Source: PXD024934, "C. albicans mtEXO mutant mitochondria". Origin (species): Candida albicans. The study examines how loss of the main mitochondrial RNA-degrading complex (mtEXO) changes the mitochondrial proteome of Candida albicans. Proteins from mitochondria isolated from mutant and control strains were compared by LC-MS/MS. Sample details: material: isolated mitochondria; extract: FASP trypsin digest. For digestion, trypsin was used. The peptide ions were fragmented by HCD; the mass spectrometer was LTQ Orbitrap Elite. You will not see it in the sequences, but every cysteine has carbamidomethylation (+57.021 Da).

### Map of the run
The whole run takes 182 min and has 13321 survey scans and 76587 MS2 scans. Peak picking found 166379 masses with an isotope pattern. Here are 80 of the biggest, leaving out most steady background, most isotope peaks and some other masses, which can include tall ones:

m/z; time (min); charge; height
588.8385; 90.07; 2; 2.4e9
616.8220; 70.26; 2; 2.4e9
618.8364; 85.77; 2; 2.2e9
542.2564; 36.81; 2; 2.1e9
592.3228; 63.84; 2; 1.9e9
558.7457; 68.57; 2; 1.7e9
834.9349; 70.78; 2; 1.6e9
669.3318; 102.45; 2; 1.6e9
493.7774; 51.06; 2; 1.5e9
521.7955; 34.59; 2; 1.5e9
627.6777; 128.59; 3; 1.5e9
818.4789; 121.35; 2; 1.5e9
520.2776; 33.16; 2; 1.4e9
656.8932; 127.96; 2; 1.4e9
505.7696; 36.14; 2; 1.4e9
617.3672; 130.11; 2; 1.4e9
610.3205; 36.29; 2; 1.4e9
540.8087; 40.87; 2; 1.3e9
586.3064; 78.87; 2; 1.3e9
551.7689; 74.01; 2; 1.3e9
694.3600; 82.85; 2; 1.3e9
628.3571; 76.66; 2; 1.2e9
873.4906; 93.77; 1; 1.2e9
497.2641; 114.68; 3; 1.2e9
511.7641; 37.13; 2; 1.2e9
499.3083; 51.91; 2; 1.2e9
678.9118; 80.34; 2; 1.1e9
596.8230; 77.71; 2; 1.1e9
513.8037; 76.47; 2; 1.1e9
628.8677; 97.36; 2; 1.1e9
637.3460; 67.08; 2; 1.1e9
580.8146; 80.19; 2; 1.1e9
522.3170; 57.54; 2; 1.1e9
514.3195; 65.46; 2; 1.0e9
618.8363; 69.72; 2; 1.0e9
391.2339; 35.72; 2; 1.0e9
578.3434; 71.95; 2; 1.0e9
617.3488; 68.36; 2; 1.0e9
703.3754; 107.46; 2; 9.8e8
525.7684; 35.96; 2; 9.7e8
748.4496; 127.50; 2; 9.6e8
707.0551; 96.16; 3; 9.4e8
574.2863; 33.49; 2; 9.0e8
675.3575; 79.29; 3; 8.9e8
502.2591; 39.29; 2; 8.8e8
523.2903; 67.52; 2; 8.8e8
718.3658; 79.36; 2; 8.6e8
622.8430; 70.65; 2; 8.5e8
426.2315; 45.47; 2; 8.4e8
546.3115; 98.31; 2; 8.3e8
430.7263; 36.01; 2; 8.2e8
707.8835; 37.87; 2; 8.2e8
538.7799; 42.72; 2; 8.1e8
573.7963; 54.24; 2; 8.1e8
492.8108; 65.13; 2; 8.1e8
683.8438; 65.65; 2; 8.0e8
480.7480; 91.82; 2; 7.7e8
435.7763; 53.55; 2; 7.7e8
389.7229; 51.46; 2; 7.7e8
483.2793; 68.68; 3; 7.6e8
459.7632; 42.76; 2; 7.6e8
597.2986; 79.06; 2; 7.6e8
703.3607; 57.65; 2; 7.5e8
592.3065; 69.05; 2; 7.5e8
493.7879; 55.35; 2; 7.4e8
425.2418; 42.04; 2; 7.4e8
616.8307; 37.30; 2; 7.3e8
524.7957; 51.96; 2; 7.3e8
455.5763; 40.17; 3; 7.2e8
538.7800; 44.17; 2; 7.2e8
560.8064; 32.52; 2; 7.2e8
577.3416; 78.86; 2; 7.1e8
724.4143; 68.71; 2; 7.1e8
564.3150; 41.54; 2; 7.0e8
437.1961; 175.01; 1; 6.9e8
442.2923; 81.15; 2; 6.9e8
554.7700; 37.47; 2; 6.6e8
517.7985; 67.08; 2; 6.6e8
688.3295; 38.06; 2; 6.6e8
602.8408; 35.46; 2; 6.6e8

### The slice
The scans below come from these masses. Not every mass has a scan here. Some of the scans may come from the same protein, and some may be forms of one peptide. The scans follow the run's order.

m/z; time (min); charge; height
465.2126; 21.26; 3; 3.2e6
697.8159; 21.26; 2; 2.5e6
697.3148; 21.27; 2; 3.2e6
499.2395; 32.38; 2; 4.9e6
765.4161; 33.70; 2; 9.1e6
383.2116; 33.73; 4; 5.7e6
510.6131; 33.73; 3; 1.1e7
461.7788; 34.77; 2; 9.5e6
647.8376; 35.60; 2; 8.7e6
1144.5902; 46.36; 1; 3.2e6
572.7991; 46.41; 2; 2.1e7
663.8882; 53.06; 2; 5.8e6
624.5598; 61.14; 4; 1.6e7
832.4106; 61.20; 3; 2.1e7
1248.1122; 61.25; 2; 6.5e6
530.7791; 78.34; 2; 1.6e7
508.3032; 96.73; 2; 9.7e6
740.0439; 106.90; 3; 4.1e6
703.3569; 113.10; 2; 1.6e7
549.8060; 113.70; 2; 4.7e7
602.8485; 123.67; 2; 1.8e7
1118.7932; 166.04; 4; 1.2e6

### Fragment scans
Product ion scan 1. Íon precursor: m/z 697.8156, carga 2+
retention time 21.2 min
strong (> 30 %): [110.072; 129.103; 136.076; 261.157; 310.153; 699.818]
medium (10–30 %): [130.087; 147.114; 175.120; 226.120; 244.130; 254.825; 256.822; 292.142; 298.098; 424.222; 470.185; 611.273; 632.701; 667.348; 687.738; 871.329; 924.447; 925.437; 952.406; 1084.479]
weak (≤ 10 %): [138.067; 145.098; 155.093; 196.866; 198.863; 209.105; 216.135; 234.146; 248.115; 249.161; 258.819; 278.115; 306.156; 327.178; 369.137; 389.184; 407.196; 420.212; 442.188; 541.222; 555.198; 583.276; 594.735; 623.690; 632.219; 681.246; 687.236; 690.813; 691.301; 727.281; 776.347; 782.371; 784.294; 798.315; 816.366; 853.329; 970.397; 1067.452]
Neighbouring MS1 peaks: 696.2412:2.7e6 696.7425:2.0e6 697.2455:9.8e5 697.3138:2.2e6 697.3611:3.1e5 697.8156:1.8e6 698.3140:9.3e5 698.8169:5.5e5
Possible peptides:
1. TAHCAADGSVYNK as its M+1 isotope: 0.99
From: Hexokinase-2 (HXK2, P83776)
Assignments: y1 (147.114), y2 (261.157), y3 (424.222), y6 (667.348), y7 (782.371), y9 (924.447), y10 (1084.479), y11²⁺ (611.273), b3 (310.153), b4 (470.185), b5 (541.222), b7 (727.281), y1-H2O (129.103), y1-NH3 (130.087), y2-NH3 (244.130), y3-NH3 (407.196), y10-NH3 (1067.452), b3-H2O (292.142), b9-H2O (853.329), b10-H2O (952.406), a2 (145.098), a4 (442.188), int AH (209.105), int YN (278.115), int HC (298.098), int AHC (369.137), imm(H) (110.072), imm(Y) (136.076)

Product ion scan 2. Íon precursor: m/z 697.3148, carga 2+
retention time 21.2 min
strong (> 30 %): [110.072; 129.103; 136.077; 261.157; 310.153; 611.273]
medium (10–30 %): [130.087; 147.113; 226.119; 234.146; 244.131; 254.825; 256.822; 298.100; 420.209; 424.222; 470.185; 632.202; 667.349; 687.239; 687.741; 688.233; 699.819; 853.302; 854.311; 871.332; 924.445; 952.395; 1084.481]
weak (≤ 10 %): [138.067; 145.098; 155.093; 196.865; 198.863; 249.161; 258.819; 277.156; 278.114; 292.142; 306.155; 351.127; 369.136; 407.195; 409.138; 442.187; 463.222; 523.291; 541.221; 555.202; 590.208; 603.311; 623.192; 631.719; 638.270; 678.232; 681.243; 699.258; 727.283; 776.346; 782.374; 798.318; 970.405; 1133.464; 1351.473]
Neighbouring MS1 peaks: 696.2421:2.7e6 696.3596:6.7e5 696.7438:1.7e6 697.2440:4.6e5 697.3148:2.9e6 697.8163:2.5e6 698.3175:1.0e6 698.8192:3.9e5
Possible peptides:
1. TAHCAADGSVYNK: 0.99
From: Hexokinase-2 (HXK2, P83776)
Assignments: y1 (147.113), y2 (261.157), y3 (424.222), y4 (523.291), y6 (667.349), y7 (782.374), y9 (924.445), y10 (1084.481), y11²⁺ (611.273), b3 (310.153), b4 (470.185), b5 (541.221), b7 (727.283), b10 (970.405), y1-H2O (129.103), y1-NH3 (130.087), y2-NH3 (244.131), y3-NH3 (407.195), b3-H2O (292.142), b10-H2O (952.395), a2 (145.098), a4 (442.187), int YN (278.114), int HC (298.100), int AHC (369.136), imm(H) (110.072), imm(Y) (136.077)

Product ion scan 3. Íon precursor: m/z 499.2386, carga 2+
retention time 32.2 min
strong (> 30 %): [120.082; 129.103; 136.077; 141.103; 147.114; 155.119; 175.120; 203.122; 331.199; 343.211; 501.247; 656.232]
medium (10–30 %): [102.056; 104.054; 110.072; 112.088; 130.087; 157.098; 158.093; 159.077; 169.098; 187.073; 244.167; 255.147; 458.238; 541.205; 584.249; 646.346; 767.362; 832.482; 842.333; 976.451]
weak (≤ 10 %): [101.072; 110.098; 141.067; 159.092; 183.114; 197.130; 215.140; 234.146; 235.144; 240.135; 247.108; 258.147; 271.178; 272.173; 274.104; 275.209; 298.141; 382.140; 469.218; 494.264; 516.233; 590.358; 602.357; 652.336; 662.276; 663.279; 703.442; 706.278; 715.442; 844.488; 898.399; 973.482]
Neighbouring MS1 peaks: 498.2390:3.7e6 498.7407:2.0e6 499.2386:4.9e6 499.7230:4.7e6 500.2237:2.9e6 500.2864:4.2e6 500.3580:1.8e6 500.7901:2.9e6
Possible peptides:
1. VMDASYPSK: 0.99
From: Hexokinase-2 (HXK2, P83776)
Assignments: y1 (147.114), y2 (234.146), y3 (331.199), y4 (494.264), y6 (652.336), y7 (767.362), y8 (898.399), y1-H2O (129.103), y1-NH3 (130.087), a2 (203.122), int DAS (274.104), imm(M) (104.054), imm(Y) (136.077)

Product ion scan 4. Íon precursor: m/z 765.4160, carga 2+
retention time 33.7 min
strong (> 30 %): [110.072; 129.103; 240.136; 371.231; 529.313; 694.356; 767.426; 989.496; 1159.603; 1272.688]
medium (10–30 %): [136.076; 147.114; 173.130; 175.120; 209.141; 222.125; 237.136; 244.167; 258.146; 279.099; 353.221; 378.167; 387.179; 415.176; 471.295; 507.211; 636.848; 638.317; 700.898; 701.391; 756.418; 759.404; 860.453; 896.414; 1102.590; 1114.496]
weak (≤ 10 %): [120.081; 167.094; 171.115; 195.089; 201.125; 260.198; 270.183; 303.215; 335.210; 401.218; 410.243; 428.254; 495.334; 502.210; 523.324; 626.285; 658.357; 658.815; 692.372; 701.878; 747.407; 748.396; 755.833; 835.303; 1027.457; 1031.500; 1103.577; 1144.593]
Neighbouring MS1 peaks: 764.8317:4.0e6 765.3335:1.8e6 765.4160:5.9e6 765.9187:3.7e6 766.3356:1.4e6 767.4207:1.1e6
Possible peptides:
1. EKLGIETTEPERK: 0.99
From: Hexokinase-2 (HXK2, P83776)
Assignments: y1 (147.114), y2 (303.215), y4 (529.313), y5 (658.357), y6 (759.404), y7 (860.453), y8 (989.496), y9 (1102.590), y10 (1159.603), y11 (1272.688), y11²⁺ (636.848), y12²⁺ (700.898), b2 (258.146), b3 (371.231), b4 (428.254), y1-H2O (129.103), b2-H2O (240.136), b3-H2O (353.221), b4-H2O (410.243), b5-H2O (523.324), prec-H2O²⁺ (756.418), int LG (171.115)

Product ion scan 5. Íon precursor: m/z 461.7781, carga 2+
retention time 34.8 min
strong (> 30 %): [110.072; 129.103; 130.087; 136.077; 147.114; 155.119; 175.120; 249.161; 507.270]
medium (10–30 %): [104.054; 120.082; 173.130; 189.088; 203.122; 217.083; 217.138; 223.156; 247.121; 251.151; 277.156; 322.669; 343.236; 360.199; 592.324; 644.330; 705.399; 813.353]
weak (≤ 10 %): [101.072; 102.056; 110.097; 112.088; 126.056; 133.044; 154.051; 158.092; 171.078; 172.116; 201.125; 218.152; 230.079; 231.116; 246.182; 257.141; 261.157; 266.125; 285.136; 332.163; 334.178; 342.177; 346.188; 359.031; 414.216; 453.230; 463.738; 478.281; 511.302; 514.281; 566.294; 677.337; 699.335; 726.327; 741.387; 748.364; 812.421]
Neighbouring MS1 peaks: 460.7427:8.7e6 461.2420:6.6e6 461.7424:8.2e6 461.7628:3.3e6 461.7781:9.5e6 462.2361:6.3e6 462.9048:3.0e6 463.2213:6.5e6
Possible peptides:
1. HLLNNIAK: 0.98
From: Transmembrane protein 135 N-terminal domain-containing protein (CAALFM_C106920CA, A0A1D8PDY5)
Assignments: y1 (147.114), y2 (218.152), b2 (251.151), b4 (478.281), b5 (592.324), b6 (705.399), y1-H2O (129.103), y1-NH3 (130.087), y2-NH3 (201.125), a2 (223.156), int LNN (342.177), imm(H) (110.072)

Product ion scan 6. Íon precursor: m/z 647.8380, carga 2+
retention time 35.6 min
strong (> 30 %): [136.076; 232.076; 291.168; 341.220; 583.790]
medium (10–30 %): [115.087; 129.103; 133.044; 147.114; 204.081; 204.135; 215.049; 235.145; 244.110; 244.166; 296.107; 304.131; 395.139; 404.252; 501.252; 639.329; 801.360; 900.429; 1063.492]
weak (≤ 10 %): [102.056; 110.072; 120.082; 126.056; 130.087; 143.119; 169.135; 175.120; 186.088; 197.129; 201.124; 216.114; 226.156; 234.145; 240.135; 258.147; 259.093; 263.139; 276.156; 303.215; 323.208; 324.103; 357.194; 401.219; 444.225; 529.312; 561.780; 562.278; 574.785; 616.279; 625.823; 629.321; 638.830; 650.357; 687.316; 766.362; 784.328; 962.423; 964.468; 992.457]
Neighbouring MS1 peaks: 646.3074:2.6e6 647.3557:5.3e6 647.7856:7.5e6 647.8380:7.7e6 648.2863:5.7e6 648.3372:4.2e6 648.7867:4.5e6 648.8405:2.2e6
Possible peptides: no reliable match

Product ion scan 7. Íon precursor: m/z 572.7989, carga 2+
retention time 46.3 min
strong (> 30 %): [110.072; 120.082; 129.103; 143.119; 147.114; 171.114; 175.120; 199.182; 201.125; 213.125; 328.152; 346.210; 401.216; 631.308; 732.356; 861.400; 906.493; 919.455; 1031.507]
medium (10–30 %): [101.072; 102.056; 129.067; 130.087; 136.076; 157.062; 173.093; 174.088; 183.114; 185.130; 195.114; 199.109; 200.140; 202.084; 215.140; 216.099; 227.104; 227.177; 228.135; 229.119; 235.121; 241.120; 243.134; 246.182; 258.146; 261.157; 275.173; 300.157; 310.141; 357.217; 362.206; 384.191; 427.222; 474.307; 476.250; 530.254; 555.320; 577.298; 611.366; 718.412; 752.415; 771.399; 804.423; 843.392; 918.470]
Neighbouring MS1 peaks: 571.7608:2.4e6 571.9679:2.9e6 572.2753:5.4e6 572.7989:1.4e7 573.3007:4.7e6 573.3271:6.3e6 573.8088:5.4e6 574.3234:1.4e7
Possible peptides:
1. LGIETTEPER: 0.99
From: Hexokinase-2 (HXK2, P83776)
Assignments: y1 (175.120), y3 (401.216), y4 (530.254), y5 (631.308), y6 (732.356), y7 (861.400), y9 (1031.507), b2 (171.114), y3-NH3 (384.191), y7-H2O (843.392), a2 (143.119), int GIE (300.157), int TEP-H2O (310.141), int TEP (328.152), imm(E) (102.056)

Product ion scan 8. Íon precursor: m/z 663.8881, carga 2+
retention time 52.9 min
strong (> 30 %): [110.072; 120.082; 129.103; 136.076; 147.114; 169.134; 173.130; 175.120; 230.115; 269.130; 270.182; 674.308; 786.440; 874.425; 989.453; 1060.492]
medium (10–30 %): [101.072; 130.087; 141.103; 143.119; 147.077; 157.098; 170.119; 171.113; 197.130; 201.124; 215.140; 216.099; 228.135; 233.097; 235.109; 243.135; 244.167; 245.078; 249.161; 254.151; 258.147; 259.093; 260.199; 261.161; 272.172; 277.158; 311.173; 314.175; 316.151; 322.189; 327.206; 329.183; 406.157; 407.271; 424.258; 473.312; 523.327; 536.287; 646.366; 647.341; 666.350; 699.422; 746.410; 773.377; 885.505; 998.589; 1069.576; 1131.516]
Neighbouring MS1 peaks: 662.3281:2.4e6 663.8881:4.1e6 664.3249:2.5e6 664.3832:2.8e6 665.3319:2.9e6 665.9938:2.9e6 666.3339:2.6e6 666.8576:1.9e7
Possible peptides:
1. GLGTLVPSEPTKK: 0.99
From: Transmembrane protein 135 N-terminal domain-containing protein (CAALFM_C106920CA, A0A1D8PDY5)
Assignments: y1 (147.114), y4 (473.312), y7 (786.440), y8 (885.505), y9 (998.589), b2 (171.113), b3 (228.135), b4 (329.183), y1-H2O (129.103), y1-NH3 (130.087), b4-H2O (311.173), b5-H2O (424.258), b6-H2O (523.327), a2 (143.119), int PTK (327.206)

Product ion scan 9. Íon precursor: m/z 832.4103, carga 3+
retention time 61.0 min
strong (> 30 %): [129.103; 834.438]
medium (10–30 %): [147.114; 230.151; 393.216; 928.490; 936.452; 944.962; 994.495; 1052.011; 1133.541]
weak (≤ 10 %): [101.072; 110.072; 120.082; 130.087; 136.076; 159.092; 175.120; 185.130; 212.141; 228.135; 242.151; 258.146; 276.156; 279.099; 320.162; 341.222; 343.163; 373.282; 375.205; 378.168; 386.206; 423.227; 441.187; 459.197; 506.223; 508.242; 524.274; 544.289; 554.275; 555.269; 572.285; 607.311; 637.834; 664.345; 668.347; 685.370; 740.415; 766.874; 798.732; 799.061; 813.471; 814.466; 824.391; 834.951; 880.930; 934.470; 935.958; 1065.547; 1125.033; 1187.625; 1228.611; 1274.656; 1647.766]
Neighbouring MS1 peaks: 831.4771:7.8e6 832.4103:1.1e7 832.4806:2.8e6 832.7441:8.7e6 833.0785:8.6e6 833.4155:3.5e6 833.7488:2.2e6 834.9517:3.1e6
Possible peptides:
1. TKYDVQIDEESPRPGQQTFEK: 0.99
From: Hexokinase-2 (HXK2, P83776)
Assignments: y1 (147.114), y2 (276.156), y3 (423.227), y4 (524.274), y8 (934.470), y10 (1187.625), y11 (1274.656), y11²⁺ (637.834), y13²⁺ (766.874), y14 (1647.766), y14²⁺ (824.391), y15²⁺ (880.930), y16²⁺ (944.962), y17²⁺ (994.495), y18²⁺ (1052.011), y19²⁺ (1133.541), y20³⁺ (798.732), b2 (230.151), b3 (393.216), b4 (508.242), b5 (607.311), y1-H2O (129.103), y1-NH3 (130.087), y2-H2O (258.146), y16-H2O²⁺ (935.958), y16-NH3²⁺ (936.452), y19-NH3²⁺ (1125.033), b2-H2O (212.141), b3-H2O (375.205), int VQ (228.135), int QI (242.151), int YD (279.099), int VQI (341.222), int DVQ (343.163), int YDV (378.168), int YDVQ (506.223), imm(Q) (101.072), imm(F) (120.082), imm(Y) (136.076), y20³⁺ M+1 (799.061)

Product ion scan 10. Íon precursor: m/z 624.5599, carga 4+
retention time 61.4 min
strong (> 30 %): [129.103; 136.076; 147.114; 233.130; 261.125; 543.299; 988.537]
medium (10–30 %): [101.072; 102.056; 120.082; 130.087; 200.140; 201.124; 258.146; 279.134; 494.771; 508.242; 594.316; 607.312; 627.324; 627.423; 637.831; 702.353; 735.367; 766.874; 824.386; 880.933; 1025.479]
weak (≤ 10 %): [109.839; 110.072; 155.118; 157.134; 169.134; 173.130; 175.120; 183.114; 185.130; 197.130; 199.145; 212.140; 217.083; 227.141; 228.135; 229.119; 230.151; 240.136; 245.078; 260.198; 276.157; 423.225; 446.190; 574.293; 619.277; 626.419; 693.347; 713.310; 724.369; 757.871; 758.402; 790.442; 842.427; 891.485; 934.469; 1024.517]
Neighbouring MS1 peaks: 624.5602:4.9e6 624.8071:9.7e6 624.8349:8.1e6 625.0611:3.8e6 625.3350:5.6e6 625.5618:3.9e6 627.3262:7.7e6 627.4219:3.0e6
The same neutral mass as scan 9, in a different charge state and at about the same time. The peaks in common include scan 9's y1, y2, y3, y8, y11²⁺, y13²⁺, y14²⁺ and y15²⁺.
Possible peptides:
1. TKYDVQIDEESPRPGQQTFEK: 0.99
From: Hexokinase-2 (HXK2, P83776)
Assignments: y1 (147.114), y2 (276.157), y3 (423.225), y8 (934.469), y10²⁺ (594.316), y11²⁺ (637.831), y12²⁺ (702.353), y13²⁺ (766.874), y14²⁺ (824.386), y15²⁺ (880.933), b2 (230.151), b4 (508.242), b5 (607.312), b6 (735.367), y1-H2O (129.103), y1-NH3 (130.087), y2-H2O (258.146), y12-H2O²⁺ (693.347), y13-H2O²⁺ (757.871), b2-H2O (212.140), imm(Q) (101.072), imm(E) (102.056), imm(F) (120.082), imm(Y) (136.076)

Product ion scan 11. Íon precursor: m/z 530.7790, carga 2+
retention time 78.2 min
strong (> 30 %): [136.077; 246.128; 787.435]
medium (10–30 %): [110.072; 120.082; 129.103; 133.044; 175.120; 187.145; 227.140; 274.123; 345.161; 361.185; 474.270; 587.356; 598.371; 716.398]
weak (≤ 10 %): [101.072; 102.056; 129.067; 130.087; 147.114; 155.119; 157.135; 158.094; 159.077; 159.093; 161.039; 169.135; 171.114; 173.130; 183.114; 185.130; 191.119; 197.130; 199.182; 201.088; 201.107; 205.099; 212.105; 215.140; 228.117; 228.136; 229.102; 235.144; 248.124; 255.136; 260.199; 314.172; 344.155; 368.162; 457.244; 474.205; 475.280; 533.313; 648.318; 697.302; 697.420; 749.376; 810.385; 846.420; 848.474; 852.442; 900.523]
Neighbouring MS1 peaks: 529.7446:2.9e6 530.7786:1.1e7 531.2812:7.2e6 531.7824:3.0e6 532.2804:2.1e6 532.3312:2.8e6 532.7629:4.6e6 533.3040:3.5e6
Possible peptides:
1. CLAELIGER: 0.99
From: Hexokinase-2 (HXK2, P83776)
Assignments: y1 (175.120), y3 (361.185), y4 (474.270), y5 (587.356), y6 (716.398), y7 (787.435), y8 (900.523), b2 (274.123), b3 (345.161), b4 (474.205), y1-NH3 (158.094), y3-NH3 (344.155), y4-NH3 (457.244), a1 (133.044), a2 (246.128), int LA-CO (157.135), int IG (171.114), int LA (185.130), int AE (201.088), int LAE (314.172), imm(E) (102.056)

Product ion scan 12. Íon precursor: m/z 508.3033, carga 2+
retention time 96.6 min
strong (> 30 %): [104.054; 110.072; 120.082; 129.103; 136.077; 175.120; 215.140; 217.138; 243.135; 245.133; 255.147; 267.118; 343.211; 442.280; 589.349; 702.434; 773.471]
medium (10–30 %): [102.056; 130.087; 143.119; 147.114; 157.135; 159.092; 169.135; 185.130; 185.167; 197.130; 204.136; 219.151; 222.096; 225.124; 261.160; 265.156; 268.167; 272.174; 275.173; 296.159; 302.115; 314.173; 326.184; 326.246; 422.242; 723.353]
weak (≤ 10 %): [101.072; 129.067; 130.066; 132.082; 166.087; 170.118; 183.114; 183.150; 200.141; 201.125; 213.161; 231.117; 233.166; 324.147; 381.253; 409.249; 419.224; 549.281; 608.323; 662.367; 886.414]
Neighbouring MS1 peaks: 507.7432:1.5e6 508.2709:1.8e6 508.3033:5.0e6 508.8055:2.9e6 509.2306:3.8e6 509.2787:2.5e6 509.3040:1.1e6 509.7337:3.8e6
Possible peptides:
1. ELALFVAPR: 0.99
From: Transmembrane protein 135 N-terminal domain-containing protein (CAALFM_C106920CA, A0A1D8PDY5)
Assignments: y1 (175.120), y2 (272.174), y3 (343.211), y4 (442.280), y5 (589.349), y6 (702.434), y7 (773.471), b2 (243.135), b3 (314.173), y2-NH3 (255.147), y3-NH3 (326.184), b2-H2O (225.124), b3-H2O (296.159), b4-H2O (409.249), a1 (102.056), a2 (215.140), int LA-CO (157.135), int LA (185.130), int LF-CO (233.166), int LF (261.160), int VAP (268.167), imm(F) (120.082)
Probably mixed in: MYDWFAGK, charge 2, m/z 509.23; its peaks: y1 (147.114), y2 (204.136), y3 (275.173), y4 (422.242), y5 (608.323), y6 (723.353), y7 (886.414)

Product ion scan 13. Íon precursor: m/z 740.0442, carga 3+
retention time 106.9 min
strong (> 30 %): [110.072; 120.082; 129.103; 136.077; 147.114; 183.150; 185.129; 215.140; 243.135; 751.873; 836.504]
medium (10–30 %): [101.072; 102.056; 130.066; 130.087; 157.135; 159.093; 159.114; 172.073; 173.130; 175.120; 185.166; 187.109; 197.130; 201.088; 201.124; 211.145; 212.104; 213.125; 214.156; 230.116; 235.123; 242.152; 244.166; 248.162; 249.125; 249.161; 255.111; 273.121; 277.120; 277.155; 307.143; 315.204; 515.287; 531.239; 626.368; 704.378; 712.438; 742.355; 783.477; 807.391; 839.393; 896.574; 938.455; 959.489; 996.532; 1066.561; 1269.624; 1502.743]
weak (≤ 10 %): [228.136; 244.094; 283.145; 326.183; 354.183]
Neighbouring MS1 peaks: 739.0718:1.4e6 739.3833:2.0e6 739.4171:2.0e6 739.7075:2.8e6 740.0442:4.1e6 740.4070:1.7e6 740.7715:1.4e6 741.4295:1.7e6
Possible peptides:
1. GNTVLTQPIECEAVHAFTTK as its M+2 isotope: 0.90
From: Transmembrane protein 135 N-terminal domain-containing protein (CAALFM_C106920CA, A0A1D8PDY5)
Assignments: y1 (147.114), y2 (248.162), y6 (704.378), y13 (1502.743), y13²⁺ (751.873), b2 (172.073), b3 (273.121), y1-H2O (129.103), y1-NH3 (130.087), y14-NH3²⁺ (807.391), b3-H2O (255.111), b4-H2O (354.183), imm(Q) (101.072), imm(E) (102.056), imm(H) (110.072), imm(F) (120.082)

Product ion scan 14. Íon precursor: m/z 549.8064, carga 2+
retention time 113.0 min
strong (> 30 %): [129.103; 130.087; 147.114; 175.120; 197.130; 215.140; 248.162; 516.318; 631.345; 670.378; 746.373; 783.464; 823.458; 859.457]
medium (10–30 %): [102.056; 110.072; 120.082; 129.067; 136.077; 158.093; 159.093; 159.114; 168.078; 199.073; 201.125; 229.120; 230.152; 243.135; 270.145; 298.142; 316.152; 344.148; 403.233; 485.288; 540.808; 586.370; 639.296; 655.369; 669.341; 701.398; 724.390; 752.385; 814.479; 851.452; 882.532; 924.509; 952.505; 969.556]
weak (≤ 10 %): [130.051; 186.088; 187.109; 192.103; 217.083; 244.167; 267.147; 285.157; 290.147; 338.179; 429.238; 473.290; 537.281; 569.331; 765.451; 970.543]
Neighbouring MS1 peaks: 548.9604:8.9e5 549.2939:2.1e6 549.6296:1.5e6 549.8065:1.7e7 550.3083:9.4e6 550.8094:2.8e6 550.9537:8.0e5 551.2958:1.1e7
Possible peptides: unknown

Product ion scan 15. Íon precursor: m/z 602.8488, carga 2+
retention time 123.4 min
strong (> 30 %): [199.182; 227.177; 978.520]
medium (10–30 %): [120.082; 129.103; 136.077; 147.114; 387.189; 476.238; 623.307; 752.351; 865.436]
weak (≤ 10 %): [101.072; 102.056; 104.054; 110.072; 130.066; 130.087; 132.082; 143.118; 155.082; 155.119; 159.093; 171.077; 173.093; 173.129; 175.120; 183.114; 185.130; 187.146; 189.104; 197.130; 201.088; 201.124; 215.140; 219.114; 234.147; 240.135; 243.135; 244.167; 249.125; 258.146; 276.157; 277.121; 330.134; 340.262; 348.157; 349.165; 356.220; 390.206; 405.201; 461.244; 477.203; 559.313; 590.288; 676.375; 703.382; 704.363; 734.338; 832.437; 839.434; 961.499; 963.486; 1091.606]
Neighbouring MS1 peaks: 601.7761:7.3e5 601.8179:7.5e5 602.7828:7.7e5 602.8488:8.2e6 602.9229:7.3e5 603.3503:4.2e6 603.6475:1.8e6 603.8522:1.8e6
Possible peptides:
1. LILLEFAEEK: 0.99
From: Hexokinase-2 (HXK2, P83776)
Assignments: y1 (147.114), y2 (276.157), y3 (405.201), y4 (476.238), y5 (623.307), y6 (752.351), y7 (865.436), y8 (978.520), y9 (1091.606), b2 (227.177), b3 (340.262), y1-H2O (129.103), y1-NH3 (130.087), y2-H2O (258.146), y3-H2O (387.189), y6-H2O (734.338), y8-NH3 (961.499), a2 (199.182), int AE-CO (173.093), int AE (201.088), int LE-CO (215.140), int FA (219.114), int LE (243.135), int EF-CO (249.125), int EF (277.121), int AEE (330.134), int EFA (348.157), int LLE (356.220), int LEF (390.206), int LEFA (461.244), int EFAE (477.203), imm(E) (102.056), imm(F) (120.082)

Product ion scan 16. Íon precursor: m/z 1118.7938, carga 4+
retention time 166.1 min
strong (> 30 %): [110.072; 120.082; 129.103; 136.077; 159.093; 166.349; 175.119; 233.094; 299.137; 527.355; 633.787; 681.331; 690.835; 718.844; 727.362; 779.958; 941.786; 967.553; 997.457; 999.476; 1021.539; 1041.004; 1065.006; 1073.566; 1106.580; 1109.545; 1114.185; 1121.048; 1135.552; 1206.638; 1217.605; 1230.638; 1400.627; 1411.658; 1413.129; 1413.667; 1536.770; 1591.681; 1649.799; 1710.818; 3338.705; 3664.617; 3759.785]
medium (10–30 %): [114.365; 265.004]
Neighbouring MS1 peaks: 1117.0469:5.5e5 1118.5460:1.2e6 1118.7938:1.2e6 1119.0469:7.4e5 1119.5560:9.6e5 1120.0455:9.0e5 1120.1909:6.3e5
Possible peptides: unidentified

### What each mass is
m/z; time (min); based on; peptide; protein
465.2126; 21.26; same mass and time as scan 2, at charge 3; TAHCAADGSVYNK; HXK2
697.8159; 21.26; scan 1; TAHCAADGSVYNK as its M+1 isotope; HXK2
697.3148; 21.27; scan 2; TAHCAADGSVYNK; HXK2
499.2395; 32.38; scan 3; VMDASYPSK; HXK2
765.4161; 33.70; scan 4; EKLGIETTEPERK; HXK2
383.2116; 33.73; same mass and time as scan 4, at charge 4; EKLGIETTEPERK; HXK2
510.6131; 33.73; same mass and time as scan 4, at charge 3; EKLGIETTEPERK; HXK2
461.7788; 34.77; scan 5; HLLNNIAK; Transmembrane protein 135 N-terminal domain-containing protein (A0A1D8PDY5)
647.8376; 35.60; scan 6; unlabelled; -
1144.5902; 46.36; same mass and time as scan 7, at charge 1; LGIETTEPER; HXK2
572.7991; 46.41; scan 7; LGIETTEPER; HXK2
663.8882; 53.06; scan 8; GLGTLVPSEPTKK; Transmembrane protein 135 N-terminal domain-containing protein (A0A1D8PDY5)
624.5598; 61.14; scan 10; TKYDVQIDEESPRPGQQTFEK; HXK2
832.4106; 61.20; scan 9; TKYDVQIDEESPRPGQQTFEK; HXK2
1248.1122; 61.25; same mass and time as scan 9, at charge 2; TKYDVQIDEESPRPGQQTFEK; HXK2
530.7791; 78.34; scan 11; CLAELIGER; HXK2
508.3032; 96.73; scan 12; ELALFVAPR; Transmembrane protein 135 N-terminal domain-containing protein (A0A1D8PDY5)
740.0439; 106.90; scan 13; GNTVLTQPIECEAVHAFTTK as its M+2 isotope; Transmembrane protein 135 N-terminal domain-containing protein (A0A1D8PDY5)
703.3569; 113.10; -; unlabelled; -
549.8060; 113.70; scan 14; unlabelled; -
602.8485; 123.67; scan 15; LILLEFAEEK; HXK2
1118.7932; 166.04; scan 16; unlabelled; -

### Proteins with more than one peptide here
- Scans 1, 2, 3, 4, 7, 9, 10, 11 and 15: 7 peptides of Hexokinase-2 (HXK2, P83776). These scans cover residues 282-302, 315-324, 341-349, 367-379, 383-391 and 411-423 of its 484 residues.
- Scans 5, 8, 12 and 13: 4 peptides of Transmembrane protein 135 N-terminal domain-containing protein (CAALFM_C106920CA, A0A1D8PDY5). These scans cover residues 21-28, 257-276 and 389-410 of its 451 residues.